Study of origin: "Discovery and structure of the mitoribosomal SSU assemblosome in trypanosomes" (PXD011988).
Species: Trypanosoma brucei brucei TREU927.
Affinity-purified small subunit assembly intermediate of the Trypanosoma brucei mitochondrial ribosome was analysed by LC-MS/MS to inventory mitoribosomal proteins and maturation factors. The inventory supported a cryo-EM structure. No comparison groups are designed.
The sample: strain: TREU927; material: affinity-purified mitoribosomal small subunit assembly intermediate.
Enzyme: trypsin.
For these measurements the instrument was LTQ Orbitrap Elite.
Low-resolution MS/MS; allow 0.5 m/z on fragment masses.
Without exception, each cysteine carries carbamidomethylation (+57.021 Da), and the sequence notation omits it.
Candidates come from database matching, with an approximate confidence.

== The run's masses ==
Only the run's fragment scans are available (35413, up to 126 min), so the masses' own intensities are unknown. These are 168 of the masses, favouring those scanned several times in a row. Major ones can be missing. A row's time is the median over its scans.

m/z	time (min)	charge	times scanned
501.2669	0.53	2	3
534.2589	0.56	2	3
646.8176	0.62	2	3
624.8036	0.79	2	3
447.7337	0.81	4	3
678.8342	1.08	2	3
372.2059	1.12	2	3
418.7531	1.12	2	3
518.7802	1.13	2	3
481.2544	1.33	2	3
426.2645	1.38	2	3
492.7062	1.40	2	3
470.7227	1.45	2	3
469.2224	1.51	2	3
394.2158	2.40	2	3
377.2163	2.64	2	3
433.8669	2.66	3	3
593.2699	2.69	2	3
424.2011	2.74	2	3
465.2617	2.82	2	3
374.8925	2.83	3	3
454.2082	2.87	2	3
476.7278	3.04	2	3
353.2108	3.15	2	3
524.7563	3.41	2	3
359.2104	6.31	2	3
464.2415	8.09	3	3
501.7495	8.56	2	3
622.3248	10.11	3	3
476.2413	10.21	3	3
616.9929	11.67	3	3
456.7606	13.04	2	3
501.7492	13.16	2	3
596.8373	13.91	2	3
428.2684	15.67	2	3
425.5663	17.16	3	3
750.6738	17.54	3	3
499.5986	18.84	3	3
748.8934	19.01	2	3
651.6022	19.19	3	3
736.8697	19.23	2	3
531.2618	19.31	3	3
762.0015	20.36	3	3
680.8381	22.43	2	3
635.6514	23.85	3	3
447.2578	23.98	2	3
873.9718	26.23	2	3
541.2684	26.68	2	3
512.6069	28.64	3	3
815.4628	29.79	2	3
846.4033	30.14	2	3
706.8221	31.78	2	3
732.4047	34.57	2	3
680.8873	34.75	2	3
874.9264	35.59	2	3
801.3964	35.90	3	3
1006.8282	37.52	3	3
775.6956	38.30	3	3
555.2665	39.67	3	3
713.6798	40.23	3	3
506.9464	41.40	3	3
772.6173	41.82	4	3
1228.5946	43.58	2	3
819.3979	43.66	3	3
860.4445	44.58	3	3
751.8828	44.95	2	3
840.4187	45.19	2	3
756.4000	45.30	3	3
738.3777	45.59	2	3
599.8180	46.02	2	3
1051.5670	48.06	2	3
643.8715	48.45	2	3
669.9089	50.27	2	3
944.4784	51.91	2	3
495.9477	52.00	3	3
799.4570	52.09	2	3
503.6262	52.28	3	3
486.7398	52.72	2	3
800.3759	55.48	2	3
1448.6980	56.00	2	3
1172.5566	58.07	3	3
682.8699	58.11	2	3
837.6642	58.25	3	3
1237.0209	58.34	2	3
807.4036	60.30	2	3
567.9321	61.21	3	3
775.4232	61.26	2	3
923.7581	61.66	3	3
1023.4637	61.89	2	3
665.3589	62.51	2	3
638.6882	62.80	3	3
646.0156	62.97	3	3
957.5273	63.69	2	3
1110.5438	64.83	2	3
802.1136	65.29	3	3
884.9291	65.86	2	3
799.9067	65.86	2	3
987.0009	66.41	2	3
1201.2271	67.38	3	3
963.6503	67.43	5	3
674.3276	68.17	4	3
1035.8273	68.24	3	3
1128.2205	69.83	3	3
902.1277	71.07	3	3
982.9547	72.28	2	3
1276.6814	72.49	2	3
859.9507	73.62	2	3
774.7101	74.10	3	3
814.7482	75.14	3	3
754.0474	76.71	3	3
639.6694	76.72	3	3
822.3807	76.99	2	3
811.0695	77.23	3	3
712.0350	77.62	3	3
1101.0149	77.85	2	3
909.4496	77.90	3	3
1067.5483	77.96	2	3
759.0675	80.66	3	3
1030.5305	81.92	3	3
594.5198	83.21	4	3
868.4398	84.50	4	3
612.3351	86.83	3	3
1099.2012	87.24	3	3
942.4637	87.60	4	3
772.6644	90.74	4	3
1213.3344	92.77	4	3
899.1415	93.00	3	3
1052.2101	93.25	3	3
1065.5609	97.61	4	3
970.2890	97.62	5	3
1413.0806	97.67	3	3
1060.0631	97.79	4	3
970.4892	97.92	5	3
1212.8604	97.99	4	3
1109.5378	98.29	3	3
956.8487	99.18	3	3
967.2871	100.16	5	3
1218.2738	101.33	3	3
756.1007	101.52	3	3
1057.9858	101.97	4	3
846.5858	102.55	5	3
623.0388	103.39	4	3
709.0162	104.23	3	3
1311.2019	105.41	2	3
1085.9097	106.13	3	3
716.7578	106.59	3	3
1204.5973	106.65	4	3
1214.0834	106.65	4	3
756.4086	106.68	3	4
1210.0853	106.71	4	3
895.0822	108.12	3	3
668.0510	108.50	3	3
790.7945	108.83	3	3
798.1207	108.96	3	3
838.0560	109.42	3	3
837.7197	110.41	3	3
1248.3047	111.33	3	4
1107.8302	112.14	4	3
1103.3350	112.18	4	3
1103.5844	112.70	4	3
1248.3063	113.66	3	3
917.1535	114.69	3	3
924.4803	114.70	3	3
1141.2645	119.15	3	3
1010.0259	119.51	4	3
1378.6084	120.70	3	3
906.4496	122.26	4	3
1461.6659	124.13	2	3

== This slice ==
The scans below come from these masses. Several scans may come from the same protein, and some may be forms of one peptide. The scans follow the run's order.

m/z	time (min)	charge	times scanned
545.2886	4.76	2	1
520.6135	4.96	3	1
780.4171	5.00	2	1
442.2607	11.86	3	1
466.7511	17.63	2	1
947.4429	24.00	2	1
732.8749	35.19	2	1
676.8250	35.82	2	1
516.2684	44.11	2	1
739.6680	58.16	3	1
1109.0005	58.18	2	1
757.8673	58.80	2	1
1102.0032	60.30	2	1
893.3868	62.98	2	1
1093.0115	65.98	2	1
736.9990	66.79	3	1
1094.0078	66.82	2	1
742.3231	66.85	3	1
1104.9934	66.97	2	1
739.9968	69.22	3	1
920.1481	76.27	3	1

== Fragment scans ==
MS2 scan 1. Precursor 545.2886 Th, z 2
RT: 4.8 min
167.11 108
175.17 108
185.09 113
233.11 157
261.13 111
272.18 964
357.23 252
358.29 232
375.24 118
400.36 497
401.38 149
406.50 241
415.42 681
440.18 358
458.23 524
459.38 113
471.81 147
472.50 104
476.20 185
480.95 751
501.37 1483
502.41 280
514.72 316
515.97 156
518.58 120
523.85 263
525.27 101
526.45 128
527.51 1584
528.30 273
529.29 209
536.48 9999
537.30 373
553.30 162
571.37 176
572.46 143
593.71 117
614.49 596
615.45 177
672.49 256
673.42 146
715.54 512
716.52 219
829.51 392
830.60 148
Annotated peaks: 536.48 = parent-H2O++, 501.37 = y4, 272.18 = y2, 480.95 = y8++, 415.42 = y7++, 614.49 = y5, 458.23 = b4-H2O, 715.54 = y6, 400.36 = y3, 829.51 = y7, 502.41 = y4 isotope, 672.49 = b6-H2O, 357.23 = b3-H2O, 716.52 = y6 isotope, 615.45 = y5 isotope, 401.38 = y3 isotope, 830.60 = y7 isotope, 459.38 = b4-H2O isotope
Potential peptides:
* EMNTLTKPR (prob. 0.99)

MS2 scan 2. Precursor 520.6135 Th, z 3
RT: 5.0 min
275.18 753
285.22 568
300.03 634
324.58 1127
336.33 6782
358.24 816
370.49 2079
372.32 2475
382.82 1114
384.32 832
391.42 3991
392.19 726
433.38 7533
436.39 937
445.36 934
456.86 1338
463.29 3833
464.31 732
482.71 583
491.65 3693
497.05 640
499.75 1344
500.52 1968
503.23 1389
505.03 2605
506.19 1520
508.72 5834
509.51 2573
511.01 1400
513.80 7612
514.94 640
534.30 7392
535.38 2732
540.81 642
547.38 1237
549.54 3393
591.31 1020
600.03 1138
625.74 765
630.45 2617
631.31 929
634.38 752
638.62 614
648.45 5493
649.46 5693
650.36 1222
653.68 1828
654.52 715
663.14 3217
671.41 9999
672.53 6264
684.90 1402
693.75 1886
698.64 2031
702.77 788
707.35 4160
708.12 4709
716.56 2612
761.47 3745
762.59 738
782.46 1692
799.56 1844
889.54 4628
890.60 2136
Annotated peaks: 671.41 = y7, 513.80 = b8++, 534.30 = y6, 336.33 = y7++, 648.45 = b5, 889.54 = b7, 707.35 = b13++, 463.29 = y5, 761.47 = b6, 549.54 = b9++, 535.38 = y6 isotope, 505.03 = b8-H2O++, 890.60 = b7 isotope, 698.64 = b13-H2O++, 799.56 = y8, 782.46 = y8-NH3, 456.86 = y9++, 547.38 = b4, 600.03 = b10++, 436.39 = b7-H2O++, 445.36 = b7++ or y5-H2O, 384.32 = b3, 275.18 = y3, 634.38 = b11-H2O++, 762.59 = b6 isotope, 464.31 = y5 isotope, 638.62 = y12++, 285.22 = b2
Potential peptides:
* RQVYTLQHATSGAK (prob. 0.99)

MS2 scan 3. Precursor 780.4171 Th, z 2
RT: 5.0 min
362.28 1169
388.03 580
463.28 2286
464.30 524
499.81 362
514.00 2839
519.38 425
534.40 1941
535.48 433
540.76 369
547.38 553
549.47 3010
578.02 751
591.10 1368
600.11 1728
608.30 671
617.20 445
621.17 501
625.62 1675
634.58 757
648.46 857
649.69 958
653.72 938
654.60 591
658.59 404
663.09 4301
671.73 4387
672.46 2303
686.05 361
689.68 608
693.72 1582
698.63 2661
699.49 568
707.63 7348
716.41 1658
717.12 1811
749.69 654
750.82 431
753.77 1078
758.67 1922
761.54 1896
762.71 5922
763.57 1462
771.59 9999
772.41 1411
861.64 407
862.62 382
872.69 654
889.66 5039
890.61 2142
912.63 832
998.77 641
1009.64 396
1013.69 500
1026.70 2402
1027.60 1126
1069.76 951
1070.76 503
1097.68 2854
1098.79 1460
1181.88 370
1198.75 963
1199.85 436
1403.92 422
The same neutral mass as scan 2, in a different charge state and at about the same time. Recurring here: that scan's b7, b8++, b9++, b10++, b13++, y5, y6 and y7.
Annotated peaks: 771.59 = parent-H2O++, 707.63 = b13++, 889.66 = b7, 671.73 = y7, 663.09 = b12-H2O++, 549.47 = b9++, 1097.68 = b9, 514.00 = b8++, 1026.70 = b8, 463.28 = y5, 890.61 = b7 isotope, 534.40 = y6, 761.54 = b6, 600.11 = b10++, 1098.79 = b9 isotope, 362.28 = y4, 1027.60 = b8 isotope, 1198.75 = b10, 1069.76 = a9, 648.46 = b5, 912.63 = y9, 872.69 = b7-NH3, 547.38 = b4, 464.30 = y5 isotope, 1013.69 = y10, 1199.85 = b10 isotope, 535.48 = y6 isotope, 519.38 = a4, 1403.92 = y13, 861.64 = a7, 1009.64 = b8-NH3, 1181.88 = b10-NH3
Potential peptides:
* RQVYTLQHATSGAK (prob. 0.99)

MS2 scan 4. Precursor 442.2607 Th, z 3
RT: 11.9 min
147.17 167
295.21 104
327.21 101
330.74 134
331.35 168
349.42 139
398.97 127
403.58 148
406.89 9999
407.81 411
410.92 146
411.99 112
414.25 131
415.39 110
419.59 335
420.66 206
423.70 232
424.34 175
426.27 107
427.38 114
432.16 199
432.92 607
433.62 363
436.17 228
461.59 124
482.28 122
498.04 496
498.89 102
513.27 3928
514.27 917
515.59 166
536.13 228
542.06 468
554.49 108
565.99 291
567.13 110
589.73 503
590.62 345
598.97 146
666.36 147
Annotated peaks: 406.89 = y7++, 513.27 = b5, 514.27 = b5 isotope, 498.04 = b9++
Potential peptides:
* RAVADIRPDLAK (prob. 0.90)

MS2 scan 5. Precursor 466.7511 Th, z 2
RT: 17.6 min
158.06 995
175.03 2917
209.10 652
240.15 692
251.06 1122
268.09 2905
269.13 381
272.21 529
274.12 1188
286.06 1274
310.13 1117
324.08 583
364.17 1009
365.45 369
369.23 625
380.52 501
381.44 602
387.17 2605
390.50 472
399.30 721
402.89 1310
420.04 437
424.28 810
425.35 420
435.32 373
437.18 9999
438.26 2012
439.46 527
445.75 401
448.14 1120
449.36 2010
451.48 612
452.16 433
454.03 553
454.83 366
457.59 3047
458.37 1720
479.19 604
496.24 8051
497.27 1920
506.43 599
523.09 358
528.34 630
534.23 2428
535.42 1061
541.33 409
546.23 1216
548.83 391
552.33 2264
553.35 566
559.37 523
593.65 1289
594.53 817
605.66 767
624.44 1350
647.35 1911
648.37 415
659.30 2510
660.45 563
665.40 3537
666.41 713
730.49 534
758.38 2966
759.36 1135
Annotated peaks: 437.18 = y3, 496.24 = b4, 665.40 = y5, 457.59 = parent-H2O++, 758.38 = b6, 175.03 = y1, 268.09 = b2, 659.30 = b5, 534.23 = y4-H2O, 552.33 = y4, 438.26 = y3 isotope, 497.27 = b4 isotope, 647.35 = y5-H2O, 274.12 = y2, 759.36 = b6 isotope, 251.06 = b2-NH3, 535.42 = y4-H2O isotope, 364.17 = b3-NH3, 158.06 = y1-NH3, 666.41 = y5 isotope, 240.15 = a2, 479.19 = b4-NH3, 553.35 = y4 isotope, 660.45 = b5 isotope
Potential peptides:
* [Gln->pyro-Glu]-QRLDYVR (prob. 0.99)

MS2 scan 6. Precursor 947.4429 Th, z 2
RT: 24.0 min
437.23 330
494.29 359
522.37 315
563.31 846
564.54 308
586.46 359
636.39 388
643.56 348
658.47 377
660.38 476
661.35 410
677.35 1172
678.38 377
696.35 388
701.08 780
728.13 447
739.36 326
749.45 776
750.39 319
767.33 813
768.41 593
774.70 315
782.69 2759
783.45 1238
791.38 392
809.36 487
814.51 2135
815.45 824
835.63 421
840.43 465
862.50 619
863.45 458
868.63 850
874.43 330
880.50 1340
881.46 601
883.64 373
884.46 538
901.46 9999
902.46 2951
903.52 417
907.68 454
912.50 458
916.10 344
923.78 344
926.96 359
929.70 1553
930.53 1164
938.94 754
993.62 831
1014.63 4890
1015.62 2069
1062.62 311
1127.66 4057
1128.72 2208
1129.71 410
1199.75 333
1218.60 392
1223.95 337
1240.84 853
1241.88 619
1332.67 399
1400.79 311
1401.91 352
Annotated peaks: 901.46 = y8, 1014.63 = y9, 1127.66 = y10, 902.46 = y8 isotope, 782.69 = y13++, 1128.72 = y10 isotope, 814.51 = y7, 1015.62 = y9 isotope, 880.50 = b8, 677.35 = y6, 1240.84 = y11, 868.63 = y15++, 563.31 = y5, 993.62 = b9, 815.45 = y7 isotope, 767.33 = b7, 701.08 = y12++, 749.45 = b7-H2O, 862.50 = b8-H2O, 1241.88 = y11 isotope, 881.46 = b8 isotope, 884.46 = y8-NH3, 660.38 = y6-NH3, 636.39 = b6-H2O, 678.38 = y6 isotope, 494.29 = b5, 739.36 = a7, 1062.62 = b10-H2O, 1400.79 = y12
Potential peptides:
* ASGDYCIIISHNTETGR (prob. 0.99)

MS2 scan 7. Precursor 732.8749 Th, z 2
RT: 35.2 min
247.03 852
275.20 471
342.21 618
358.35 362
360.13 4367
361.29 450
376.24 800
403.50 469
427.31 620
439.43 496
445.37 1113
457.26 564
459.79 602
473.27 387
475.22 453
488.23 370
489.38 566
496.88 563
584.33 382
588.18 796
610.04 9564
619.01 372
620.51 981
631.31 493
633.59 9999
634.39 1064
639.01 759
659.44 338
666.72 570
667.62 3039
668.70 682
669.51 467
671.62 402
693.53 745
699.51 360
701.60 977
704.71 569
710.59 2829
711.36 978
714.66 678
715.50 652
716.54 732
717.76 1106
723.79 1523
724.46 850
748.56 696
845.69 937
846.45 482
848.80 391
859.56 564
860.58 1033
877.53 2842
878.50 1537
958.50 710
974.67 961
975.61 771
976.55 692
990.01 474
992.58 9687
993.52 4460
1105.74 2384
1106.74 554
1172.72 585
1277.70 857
Annotated peaks: 992.58 = y8, 610.04 = y10++, 993.52 = y8 isotope, 360.13 = b3, 667.62 = y11++, 877.53 = y7, 1105.74 = y9, 878.50 = y7 isotope, 723.79 = parent-H2O++, 445.37 = a4, 860.58 = y7-NH3, 620.51 = y5, 974.67 = y8-H2O, 247.03 = b2, 376.24 = y3, 588.18 = b5, 958.50 = b8-H2O, 748.56 = y6, 342.21 = b3-H2O, 1172.72 = b10-H2O, 489.38 = y4, 859.56 = y7-H2O, 496.88 = y8++, 1106.74 = y9 isotope, 439.43 = y7++, 275.20 = y2, 361.29 = b3 isotope, 473.27 = b4, 358.35 = y3-H2O
Potential peptides:
* MDLIDEQMLTKK (prob. 0.99)

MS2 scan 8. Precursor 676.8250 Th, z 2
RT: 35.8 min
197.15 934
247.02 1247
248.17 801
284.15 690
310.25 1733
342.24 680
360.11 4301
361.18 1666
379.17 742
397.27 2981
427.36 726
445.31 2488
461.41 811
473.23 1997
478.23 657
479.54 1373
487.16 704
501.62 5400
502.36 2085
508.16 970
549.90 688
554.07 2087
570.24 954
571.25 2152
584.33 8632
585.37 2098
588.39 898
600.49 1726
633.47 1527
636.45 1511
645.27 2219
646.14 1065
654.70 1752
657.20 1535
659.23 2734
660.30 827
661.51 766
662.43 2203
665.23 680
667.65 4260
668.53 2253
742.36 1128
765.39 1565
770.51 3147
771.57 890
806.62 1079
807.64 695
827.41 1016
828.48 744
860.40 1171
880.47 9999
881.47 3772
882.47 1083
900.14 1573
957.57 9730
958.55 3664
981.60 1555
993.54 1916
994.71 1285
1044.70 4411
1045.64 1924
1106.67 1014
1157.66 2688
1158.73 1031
Against scan 7, this peptide measures about 112.10 Da lighter. Shared peaks include that scan's b2, b3, b4 and b5. Moved by the same mass: scan 7's y5 to 508.16 (y4 here), y6 to 636.45 (y5 here), y7 to 765.39 (y6 here), y8 to 880.47 (y7 here), y9 to 993.54 (y8 here).
Annotated peaks: 880.47 = y7, 360.11 = b3, 667.65 = parent-H2O++, 881.47 = y7 isotope, 445.31 = a4, 554.07 = y9++, 473.23 = b4, 993.54 = y8, 765.39 = y6, 636.45 = y5, 994.71 = y8 isotope, 247.02 = b2, 827.41 = b7-H2O, 1106.67 = y9, 508.16 = y4, 570.24 = b5-H2O, 588.39 = b5, 342.24 = b3-H2O
Potential peptides:
* MDLIDEQM[Oxidation]LTK (prob. 0.99)

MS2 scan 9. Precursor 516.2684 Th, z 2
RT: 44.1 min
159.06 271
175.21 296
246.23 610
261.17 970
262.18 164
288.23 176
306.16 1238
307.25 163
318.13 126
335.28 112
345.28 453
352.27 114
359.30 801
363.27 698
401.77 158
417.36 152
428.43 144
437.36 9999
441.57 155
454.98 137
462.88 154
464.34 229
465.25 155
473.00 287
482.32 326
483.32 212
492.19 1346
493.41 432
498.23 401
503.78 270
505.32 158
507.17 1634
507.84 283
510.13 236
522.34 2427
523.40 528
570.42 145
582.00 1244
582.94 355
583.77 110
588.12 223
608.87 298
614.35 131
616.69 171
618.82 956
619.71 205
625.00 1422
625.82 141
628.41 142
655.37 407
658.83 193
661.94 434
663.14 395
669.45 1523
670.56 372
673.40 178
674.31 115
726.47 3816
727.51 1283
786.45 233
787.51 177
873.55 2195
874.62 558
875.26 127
Annotated peaks: 437.36 = y7++, 726.47 = y6, 522.34 = y4, 873.55 = y7, 507.17 = parent-H2O++, 669.45 = y5, 492.19 = b5-H2O, 727.51 = y6 isotope, 306.16 = b3, 359.30 = y3, 363.27 = b4, 246.23 = y2, 874.62 = y7 isotope, 523.40 = y4 isotope, 345.28 = b4-H2O, 655.37 = b6-H2O, 670.56 = y5 isotope, 482.32 = a5, 175.21 = y1, 473.00 = y8++, 159.06 = b2, 786.45 = b7
Potential peptides:
* SAFGFYLAR (prob. 0.99)

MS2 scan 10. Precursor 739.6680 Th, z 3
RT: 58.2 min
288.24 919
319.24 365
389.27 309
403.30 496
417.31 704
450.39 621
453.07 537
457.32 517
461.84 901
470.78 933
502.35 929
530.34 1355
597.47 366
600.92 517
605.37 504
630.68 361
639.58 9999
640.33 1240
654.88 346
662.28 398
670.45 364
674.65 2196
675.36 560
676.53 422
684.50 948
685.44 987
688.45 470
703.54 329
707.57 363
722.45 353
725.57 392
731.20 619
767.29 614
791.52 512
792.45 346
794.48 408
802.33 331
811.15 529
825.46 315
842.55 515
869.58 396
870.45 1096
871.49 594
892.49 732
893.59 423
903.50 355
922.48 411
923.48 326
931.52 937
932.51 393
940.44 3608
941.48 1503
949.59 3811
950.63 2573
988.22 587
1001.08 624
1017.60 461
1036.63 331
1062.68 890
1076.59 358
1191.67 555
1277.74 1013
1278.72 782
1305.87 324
Annotated peaks: 639.58 = y10++, 949.59 = b16++, 940.44 = b9, 674.65 = b12++, 941.48 = b9 isotope, 870.45 = y7, 1277.74 = y10, 685.44 = b6, 684.50 = y6, 470.78 = b9++, 461.84 = b9-H2O++, 1278.72 = y10 isotope, 450.39 = y4, 871.49 = y7 isotope, 811.15 = b14++, 600.92 = b11++, 1017.60 = y8, 922.48 = b9-H2O, 869.58 = b8, 597.47 = y5, 319.24 = y3
Potential peptides:
* NTHSMNPSAPYFWSFMTAK (prob. 0.99)

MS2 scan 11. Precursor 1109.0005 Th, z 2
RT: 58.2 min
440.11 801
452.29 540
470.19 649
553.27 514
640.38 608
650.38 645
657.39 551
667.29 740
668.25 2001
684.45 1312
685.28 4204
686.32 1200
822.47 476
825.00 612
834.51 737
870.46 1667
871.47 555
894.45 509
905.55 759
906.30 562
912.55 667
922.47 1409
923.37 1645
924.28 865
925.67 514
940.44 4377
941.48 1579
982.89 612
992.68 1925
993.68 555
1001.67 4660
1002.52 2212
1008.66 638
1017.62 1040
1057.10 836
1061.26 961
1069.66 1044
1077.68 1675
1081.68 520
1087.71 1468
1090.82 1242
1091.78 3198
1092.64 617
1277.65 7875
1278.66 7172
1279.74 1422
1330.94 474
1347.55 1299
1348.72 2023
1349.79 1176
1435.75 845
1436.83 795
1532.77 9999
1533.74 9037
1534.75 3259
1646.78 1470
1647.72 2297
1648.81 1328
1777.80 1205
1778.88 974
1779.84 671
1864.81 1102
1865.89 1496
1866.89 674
The same neutral mass as scan 10, at another charge and at about the same time. The peaks in common include that scan's b6, b9, y6, y7, y8 and y10.
Annotated peaks: 1532.77 = y13, 1277.65 = y10, 1278.66 = y10 isotope, 1001.67 = y17++, 940.44 = b9, 685.28 = b6, 1348.72 = y11, 668.25 = b6-NH3, 992.68 = y17-H2O++, 870.46 = y7, 923.37 = b9-NH3, 941.48 = b9 isotope, 1865.89 = y16 isotope, 1646.78 = y14, 922.47 = b9-H2O, 684.45 = y6, 1347.55 = b12, 1777.80 = y15, 686.32 = b6 isotope, 1349.79 = y11 isotope, 1864.81 = y16, 1017.62 = y8, 1778.88 = y15 isotope, 924.28 = b9-NH3 isotope, 1435.75 = y12, 440.11 = b4, 1436.83 = y12 isotope, 667.29 = b6-H2O, 871.47 = y7 isotope, 657.39 = a6, 553.27 = b5-H2O
Potential peptides:
* NTHSMNPSAPYFWSFMTAK (prob. 0.99)

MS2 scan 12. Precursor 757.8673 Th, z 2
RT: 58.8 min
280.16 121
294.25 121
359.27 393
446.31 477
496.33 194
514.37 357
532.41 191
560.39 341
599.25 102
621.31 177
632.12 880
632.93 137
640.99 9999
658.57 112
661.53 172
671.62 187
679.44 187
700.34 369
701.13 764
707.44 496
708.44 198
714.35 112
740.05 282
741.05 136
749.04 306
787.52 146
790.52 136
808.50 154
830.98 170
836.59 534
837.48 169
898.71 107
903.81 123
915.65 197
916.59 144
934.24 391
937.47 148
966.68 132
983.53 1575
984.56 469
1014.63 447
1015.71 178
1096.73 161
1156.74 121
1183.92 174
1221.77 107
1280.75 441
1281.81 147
Annotated peaks: 640.99 = y11++, 983.53 = y8, 632.12 = y11-H2O++, 836.59 = y7, 707.44 = y6, 446.31 = y4, 984.56 = y8 isotope, 1280.75 = y11, 359.27 = y3, 514.37 = b5-H2O, 560.39 = y5, 749.04 = parent-H2O++, 708.44 = y6 isotope, 679.44 = b6, 837.48 = y7 isotope, 808.50 = b7, 1281.81 = y11 isotope
Potential peptides:
* SFPSIFEFNSPSR (prob. 0.99)

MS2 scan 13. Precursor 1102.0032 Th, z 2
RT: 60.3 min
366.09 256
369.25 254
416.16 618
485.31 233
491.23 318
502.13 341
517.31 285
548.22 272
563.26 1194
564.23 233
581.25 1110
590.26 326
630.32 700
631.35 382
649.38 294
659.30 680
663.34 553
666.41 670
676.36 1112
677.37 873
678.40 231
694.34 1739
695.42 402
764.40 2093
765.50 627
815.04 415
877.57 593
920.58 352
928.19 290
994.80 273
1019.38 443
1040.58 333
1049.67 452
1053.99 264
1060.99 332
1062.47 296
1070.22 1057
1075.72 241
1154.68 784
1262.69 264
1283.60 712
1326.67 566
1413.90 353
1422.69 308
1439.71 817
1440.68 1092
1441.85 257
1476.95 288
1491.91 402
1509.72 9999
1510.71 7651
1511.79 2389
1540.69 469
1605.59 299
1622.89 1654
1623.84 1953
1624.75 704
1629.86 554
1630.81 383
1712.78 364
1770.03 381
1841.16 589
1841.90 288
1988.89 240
Annotated peaks: 1509.72 = y13, 1510.71 = y13 isotope, 764.40 = y7, 1623.84 = y14 isotope, 694.34 = b6, 1622.89 = y14, 563.26 = b5-H2O, 676.36 = b6-H2O, 581.25 = b5, 1439.71 = b12, 1154.68 = y10, 1283.60 = y11, 666.41 = a6, 765.50 = y7 isotope, 416.16 = b4-H2O, 877.57 = y8, 1326.67 = b11, 663.34 = y6, 1540.69 = b13, 695.42 = b6 isotope, 1770.03 = y15, 1712.78 = b15, 920.58 = b8, 1040.58 = y9, 491.23 = y4, 1422.69 = b12-NH3, 994.80 = y17++
Potential peptides:
* SQM[Oxidation]AFLPEENYITGDWTGK (prob. 0.99)

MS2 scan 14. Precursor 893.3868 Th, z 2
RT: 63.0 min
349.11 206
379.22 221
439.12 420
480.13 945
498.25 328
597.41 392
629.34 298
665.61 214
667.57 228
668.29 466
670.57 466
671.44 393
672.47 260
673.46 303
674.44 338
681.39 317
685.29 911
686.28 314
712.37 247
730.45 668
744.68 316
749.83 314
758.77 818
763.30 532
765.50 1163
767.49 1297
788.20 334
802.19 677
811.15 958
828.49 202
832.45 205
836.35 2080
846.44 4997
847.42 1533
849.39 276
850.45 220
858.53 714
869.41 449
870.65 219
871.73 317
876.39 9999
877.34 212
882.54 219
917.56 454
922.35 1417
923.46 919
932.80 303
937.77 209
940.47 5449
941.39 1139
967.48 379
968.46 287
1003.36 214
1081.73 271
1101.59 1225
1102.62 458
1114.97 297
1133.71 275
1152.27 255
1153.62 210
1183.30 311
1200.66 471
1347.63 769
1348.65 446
Against scan 10, this peptide measures about 431.22 Da lighter. Recurring here: scan 10's b6, b8, b9 and b14++. Moved by the same mass: that scan's y7 to 439.12 (y3 here), y10 to 846.44 (y6 here).
Annotated peaks: 940.47 = b9, 846.44 = y6, 836.35 = y14++, 847.42 = y6 isotope, 922.35 = b9-H2O, 767.49 = b13++, 1101.59 = y9, 765.50 = b7-NH3, 941.39 = b9 isotope, 811.15 = b14++, 685.29 = b6, 1347.63 = b12, 1200.66 = b11, 668.29 = b6-NH3, 1102.62 = y9 isotope, 917.56 = y7, 869.41 = b8, 1348.65 = b12 isotope, 439.12 = y3, 686.28 = b6 isotope, 828.49 = y6-H2O
Potential peptides:
* NTHSMNPSAPYFWSF (prob. 0.99)

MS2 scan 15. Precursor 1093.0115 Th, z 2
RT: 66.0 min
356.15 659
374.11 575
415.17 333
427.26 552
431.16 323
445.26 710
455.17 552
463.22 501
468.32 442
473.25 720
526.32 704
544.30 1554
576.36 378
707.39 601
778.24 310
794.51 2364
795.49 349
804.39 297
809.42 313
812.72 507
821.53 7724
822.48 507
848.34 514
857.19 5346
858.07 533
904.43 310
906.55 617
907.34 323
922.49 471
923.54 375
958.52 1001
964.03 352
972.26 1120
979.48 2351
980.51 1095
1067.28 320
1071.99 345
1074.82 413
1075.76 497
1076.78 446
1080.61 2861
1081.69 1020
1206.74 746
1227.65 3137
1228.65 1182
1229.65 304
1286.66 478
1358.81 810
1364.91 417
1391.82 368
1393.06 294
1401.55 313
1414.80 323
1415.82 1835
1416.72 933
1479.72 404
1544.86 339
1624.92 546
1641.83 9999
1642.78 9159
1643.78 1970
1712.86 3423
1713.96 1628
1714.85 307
Annotated peaks: 1641.83 = y15, 1642.78 = y15 isotope, 821.53 = y15++, 857.19 = y16++, 1712.86 = y16, 1227.65 = y11, 1080.61 = y10, 794.51 = y7, 979.48 = y9, 1415.82 = y13, 1713.96 = y16 isotope, 544.30 = b5, 1228.65 = y11 isotope, 972.26 = y18++, 980.51 = y9 isotope, 1081.69 = y10 isotope, 958.52 = b9, 1416.72 = y13 isotope, 1358.81 = y12, 1206.74 = b11, 473.25 = b4, 526.32 = b5-H2O, 356.15 = b3-H2O, 906.55 = y17++, 707.39 = y6, 374.11 = b3, 455.17 = b4-H2O, 463.22 = y4, 922.49 = y8, 576.36 = y5, 1391.82 = b13, 795.49 = y7 isotope, 1544.86 = y14, 809.42 = b8-H2O, 904.43 = y8-H2O
Potential peptides:
* ELMVAPEGMFTGQSMLCGVK (prob. 0.99)

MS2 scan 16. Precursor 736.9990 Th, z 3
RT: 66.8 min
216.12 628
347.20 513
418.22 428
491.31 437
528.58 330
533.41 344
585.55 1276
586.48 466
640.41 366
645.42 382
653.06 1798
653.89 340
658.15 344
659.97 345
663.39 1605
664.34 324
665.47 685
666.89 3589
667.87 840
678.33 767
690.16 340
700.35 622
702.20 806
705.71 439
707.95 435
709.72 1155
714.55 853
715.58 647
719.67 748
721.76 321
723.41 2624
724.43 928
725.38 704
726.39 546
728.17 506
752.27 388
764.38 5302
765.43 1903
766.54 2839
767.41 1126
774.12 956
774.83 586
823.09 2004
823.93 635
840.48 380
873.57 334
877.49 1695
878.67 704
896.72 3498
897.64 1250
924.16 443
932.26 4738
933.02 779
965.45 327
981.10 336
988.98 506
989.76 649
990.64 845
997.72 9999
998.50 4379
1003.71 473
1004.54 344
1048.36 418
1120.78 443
Relative to scan 13, the neutral mass is about 5.98 Da heavier. The peaks in common include that scan's y4, y6, y7 and y8. Shifted by that mass, divided by the ion's charge: that scan's y17++ to 997.72.
Annotated peaks: 997.72 = y17++, 764.38 = y7, 932.26 = y16++, 666.89 = b11++, 896.72 = y15++, 766.54 = y13++, 723.41 = b12++, 823.09 = y14++, 765.43 = y7 isotope, 877.49 = y8, 663.39 = y6, 585.55 = b10++, 774.12 = b13++, 714.55 = b12-H2O++, 678.33 = b6, 878.67 = y8 isotope, 216.12 = b2, 347.20 = b3, 1003.71 = b17++, 491.31 = y4, 418.22 = b4, 645.42 = y6-H2O, 664.34 = y6 isotope
Potential peptides:
* SQMAFLPEENYITGDWTGK with a sodium ion in place of a proton (+21.982 Da); the site is not settled (prob. 0.90)

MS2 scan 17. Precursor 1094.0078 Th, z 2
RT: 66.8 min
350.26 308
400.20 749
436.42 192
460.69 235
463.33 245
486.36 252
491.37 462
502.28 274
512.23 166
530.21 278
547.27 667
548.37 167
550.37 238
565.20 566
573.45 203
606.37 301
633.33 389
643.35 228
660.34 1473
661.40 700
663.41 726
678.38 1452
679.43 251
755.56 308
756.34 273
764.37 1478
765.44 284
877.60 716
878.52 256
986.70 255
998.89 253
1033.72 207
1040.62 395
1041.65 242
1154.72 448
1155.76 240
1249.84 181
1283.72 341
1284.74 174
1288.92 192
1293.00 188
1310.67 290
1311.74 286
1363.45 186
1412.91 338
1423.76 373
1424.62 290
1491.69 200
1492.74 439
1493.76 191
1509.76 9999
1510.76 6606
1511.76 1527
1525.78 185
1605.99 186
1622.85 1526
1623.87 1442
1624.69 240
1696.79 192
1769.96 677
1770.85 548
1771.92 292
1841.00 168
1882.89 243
Against scan 13, this peptide measures about 15.99 Da lighter. Shared peaks include that scan's y7, y8, y9, y10, y11, y13, y14 and y15. Shifted by that mass: that scan's b5 to 565.20, b6 to 678.38, b11 to 1310.67, b12 to 1423.76, b15 to 1696.79.
Annotated peaks: 1509.76 = y13, 1510.76 = y13 isotope, 1622.85 = y14, 764.37 = y7, 660.34 = b6-H2O, 678.38 = b6, 1623.87 = y14 isotope, 400.20 = b4-H2O, 663.41 = y6, 877.60 = y8, 1769.96 = y15, 547.27 = b5-H2O, 565.20 = b5, 1770.85 = y15 isotope, 491.37 = y4, 1154.72 = y10, 1492.74 = y13-NH3, 1040.62 = y9, 1423.76 = b12, 1283.72 = y11, 755.56 = y13++, 606.37 = y5, 1424.62 = b12 isotope, 1310.67 = b11, 1311.74 = b11 isotope, 765.44 = y7 isotope, 878.52 = y8 isotope, 986.70 = y17++, 679.43 = b6 isotope, 1882.89 = b16, 1041.65 = y9 isotope, 1155.76 = y10 isotope, 1696.79 = b15, 1493.76 = y13-NH3 isotope, 1284.74 = y11 isotope, 1841.00 = y16
Potential peptides:
* SQMAFLPEENYITGDWTGK (prob. 0.99)

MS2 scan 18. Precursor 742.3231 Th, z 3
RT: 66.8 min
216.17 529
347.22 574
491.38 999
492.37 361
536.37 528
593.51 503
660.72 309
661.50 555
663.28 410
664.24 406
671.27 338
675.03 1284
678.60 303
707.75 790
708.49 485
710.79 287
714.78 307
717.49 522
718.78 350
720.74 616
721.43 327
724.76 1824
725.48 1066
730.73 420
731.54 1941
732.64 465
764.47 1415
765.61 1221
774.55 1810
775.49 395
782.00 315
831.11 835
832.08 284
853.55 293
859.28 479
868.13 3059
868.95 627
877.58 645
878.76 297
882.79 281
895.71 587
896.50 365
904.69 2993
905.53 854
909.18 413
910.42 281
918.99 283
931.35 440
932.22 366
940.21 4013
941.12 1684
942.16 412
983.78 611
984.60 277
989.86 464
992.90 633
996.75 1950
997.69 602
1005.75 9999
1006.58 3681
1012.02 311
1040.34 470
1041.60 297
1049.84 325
Relative to scan 17, this peptide measures about 37.95 Da heavier. Recurring here: scan 17's b6, y4, y6, y7 and y8. Shifted by that mass, divided by the ion's charge: that scan's y13++ to 774.55, y17++ to 1005.75.
Annotated peaks: 1005.75 = y17++, 940.21 = y16++, 868.13 = b15++, 904.69 = y15++ or b8, 996.75 = y17-H2O++, 731.54 = b12++, 774.55 = y13++, 764.47 = y7, 675.03 = b11++, 491.38 = y4, 831.11 = y14++, 877.58 = y8, 347.22 = b3, 216.17 = b2, 663.28 = y6, 492.37 = y4 isotope, 678.60 = b6, 878.76 = y8 isotope
Potential peptides:
* SQMAFLPEENYITGDWTGK + a calcium ion in place of two protons (+37.947 Da) (site open) (prob. 0.90)

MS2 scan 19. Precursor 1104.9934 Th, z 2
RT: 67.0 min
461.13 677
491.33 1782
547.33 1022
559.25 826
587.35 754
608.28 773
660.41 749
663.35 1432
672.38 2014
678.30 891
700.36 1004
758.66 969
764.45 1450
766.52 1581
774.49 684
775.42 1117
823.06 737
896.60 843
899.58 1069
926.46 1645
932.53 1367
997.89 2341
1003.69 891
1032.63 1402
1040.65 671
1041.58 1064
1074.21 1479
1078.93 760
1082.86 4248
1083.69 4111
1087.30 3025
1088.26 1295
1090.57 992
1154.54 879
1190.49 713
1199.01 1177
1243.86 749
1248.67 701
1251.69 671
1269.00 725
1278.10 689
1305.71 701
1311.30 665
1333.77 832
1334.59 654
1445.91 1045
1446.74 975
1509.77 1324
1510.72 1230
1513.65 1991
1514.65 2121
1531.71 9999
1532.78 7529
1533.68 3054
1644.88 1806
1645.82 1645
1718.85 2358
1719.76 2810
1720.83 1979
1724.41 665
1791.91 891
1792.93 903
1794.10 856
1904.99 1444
The same neutral mass as scan 16, at another charge and at about the same time. Shared peaks include scan 16's b6, y4, y6, y7, y13++, y14++ and y15++.
Annotated peaks: 1531.71 = y13, 1532.78 = y13 isotope, 1719.76 = b15 isotope, 1718.85 = b15, 1514.65 = y13-NH3, 1513.65 = y13-H2O, 1644.88 = y14, 491.33 = y4, 926.46 = b8, 1645.82 = y14 isotope, 766.52 = y13++, 764.45 = y7, 1904.99 = b16, 663.35 = y6, 775.42 = b7, 547.33 = b5-H2O, 1792.93 = y15 isotope, 678.30 = b6, 1791.91 = y15, 1154.54 = y10, 896.60 = y15++, 660.41 = b6-H2O, 823.06 = y14++, 1040.65 = y9
Potential peptides:
* SQMAFLPEENYITGDWTGK with a sodium ion in place of a proton (+21.982 Da) (unlocalised) (prob. 0.90)

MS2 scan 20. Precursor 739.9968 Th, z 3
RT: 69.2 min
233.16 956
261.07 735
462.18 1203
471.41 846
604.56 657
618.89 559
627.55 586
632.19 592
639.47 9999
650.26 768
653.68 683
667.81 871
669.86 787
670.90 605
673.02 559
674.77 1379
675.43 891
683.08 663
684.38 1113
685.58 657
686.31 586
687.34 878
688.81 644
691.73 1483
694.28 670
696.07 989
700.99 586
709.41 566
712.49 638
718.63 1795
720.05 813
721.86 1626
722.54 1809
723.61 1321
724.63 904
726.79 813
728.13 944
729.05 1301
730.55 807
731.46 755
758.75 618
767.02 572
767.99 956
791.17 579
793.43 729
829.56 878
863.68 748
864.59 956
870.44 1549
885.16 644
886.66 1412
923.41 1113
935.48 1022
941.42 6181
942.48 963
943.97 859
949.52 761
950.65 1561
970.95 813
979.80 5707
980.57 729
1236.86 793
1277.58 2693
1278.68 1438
Annotated peaks: 639.47 = y10++, 941.42 = b9, 1277.58 = y10, 718.63 = y12++, 950.65 = b16++, 870.44 = y7, 1278.68 = y10 isotope, 674.77 = b12++ or y11++, 462.18 = b9-H2O++, 684.38 = y6, 923.41 = b9-H2O, 942.48 = b9 isotope, 767.99 = b13++, 471.41 = b9++, 885.16 = b15++, 686.31 = b6, 767.02 = y13++, 709.41 = y12-H2O++
Potential peptides:
* N[Deamidated]THSMNPSAPYFWSFMTAK (prob. 0.45)
* NTHSMN[Deamidated]PSAPYFWSFMTAK (prob. 0.40)
* anything else (prob. 0.15)

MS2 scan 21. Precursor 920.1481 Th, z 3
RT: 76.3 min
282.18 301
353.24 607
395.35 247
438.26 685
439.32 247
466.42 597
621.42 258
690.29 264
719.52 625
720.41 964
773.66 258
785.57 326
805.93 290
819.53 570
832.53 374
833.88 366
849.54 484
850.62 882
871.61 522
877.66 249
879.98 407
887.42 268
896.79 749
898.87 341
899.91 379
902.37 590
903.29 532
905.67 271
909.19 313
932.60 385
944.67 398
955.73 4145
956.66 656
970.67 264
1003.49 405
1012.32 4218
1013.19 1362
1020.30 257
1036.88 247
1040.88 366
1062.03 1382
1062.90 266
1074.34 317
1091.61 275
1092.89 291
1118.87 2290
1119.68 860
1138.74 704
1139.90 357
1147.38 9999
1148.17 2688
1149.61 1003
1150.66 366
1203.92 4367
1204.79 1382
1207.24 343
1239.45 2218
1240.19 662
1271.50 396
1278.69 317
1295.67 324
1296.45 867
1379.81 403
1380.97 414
Annotated peaks: none made
Potential peptides: unknown

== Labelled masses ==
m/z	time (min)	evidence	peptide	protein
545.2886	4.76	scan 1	EMNTLTKPR	Tb06.4M18.520
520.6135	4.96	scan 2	RQVYTLQHATSGAK	Tb06.4M18.520
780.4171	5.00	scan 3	RQVYTLQHATSGAK	Tb06.4M18.520
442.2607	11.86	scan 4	RAVADIRPDLAK	60S ribosomal protein L28, putative (Q385E9)
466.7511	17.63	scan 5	[Gln->pyro-Glu]-QRLDYVR	Tb06.4M18.520
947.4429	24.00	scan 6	ASGDYCIIISHNTETGR	Tb05.28F8.80
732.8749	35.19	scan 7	MDLIDEQMLTKK	Tb06.4M18.520
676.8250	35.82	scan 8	MDLIDEQM[Oxidation]LTK	Tb06.4M18.520
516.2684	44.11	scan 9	SAFGFYLAR	Tb06.4M18.520
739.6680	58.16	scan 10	NTHSMNPSAPYFWSFMTAK	Tb06.4M18.520
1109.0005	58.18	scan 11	NTHSMNPSAPYFWSFMTAK	Tb06.4M18.520
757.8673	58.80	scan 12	SFPSIFEFNSPSR	Tb06.4M18.520
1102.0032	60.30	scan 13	SQM[Oxidation]AFLPEENYITGDWTGK	Tb06.4M18.520
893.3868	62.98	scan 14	NTHSMNPSAPYFWSF	Tb06.4M18.520
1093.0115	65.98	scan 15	ELMVAPEGMFTGQSMLCGVK	Tb05.28F8.80
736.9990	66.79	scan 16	SQMAFLPEENYITGDWTGK + a sodium ion in place of a proton (+21.982 Da) (site open)	Tb06.4M18.520
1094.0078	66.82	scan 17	SQMAFLPEENYITGDWTGK	Tb06.4M18.520
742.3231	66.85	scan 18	SQMAFLPEENYITGDWTGK, carrying a calcium ion in place of two protons (+37.947 Da) at an undetermined site	Tb06.4M18.520
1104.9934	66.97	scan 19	SQMAFLPEENYITGDWTGK + a sodium ion in place of a proton (+21.982 Da) (site open)	Tb06.4M18.520
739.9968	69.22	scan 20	N[Deamidated]THSMNPSAPYFWSFMTAK (site uncertain)	Tb06.4M18.520
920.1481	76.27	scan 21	unknown	-

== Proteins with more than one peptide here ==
- Scans 1, 2, 3, 5, 7, 8, 9, 10, 11, 12, 13, 14, 16, 17, 18, 19 and 20: 10 peptides of Uncharacterized protein (Tb06.4M18.520, Q584T8). These scans cover residues 36-44, 60-97, 103-116, 121-133 and 139-166 of its 172 residues.
- Scans 6 and 15: 2 peptides of 60S ribosomal protein L2, putative (Tb05.28F8.80, Q57W56). These scans cover residues 74-93 and 129-145 of its 260 residues.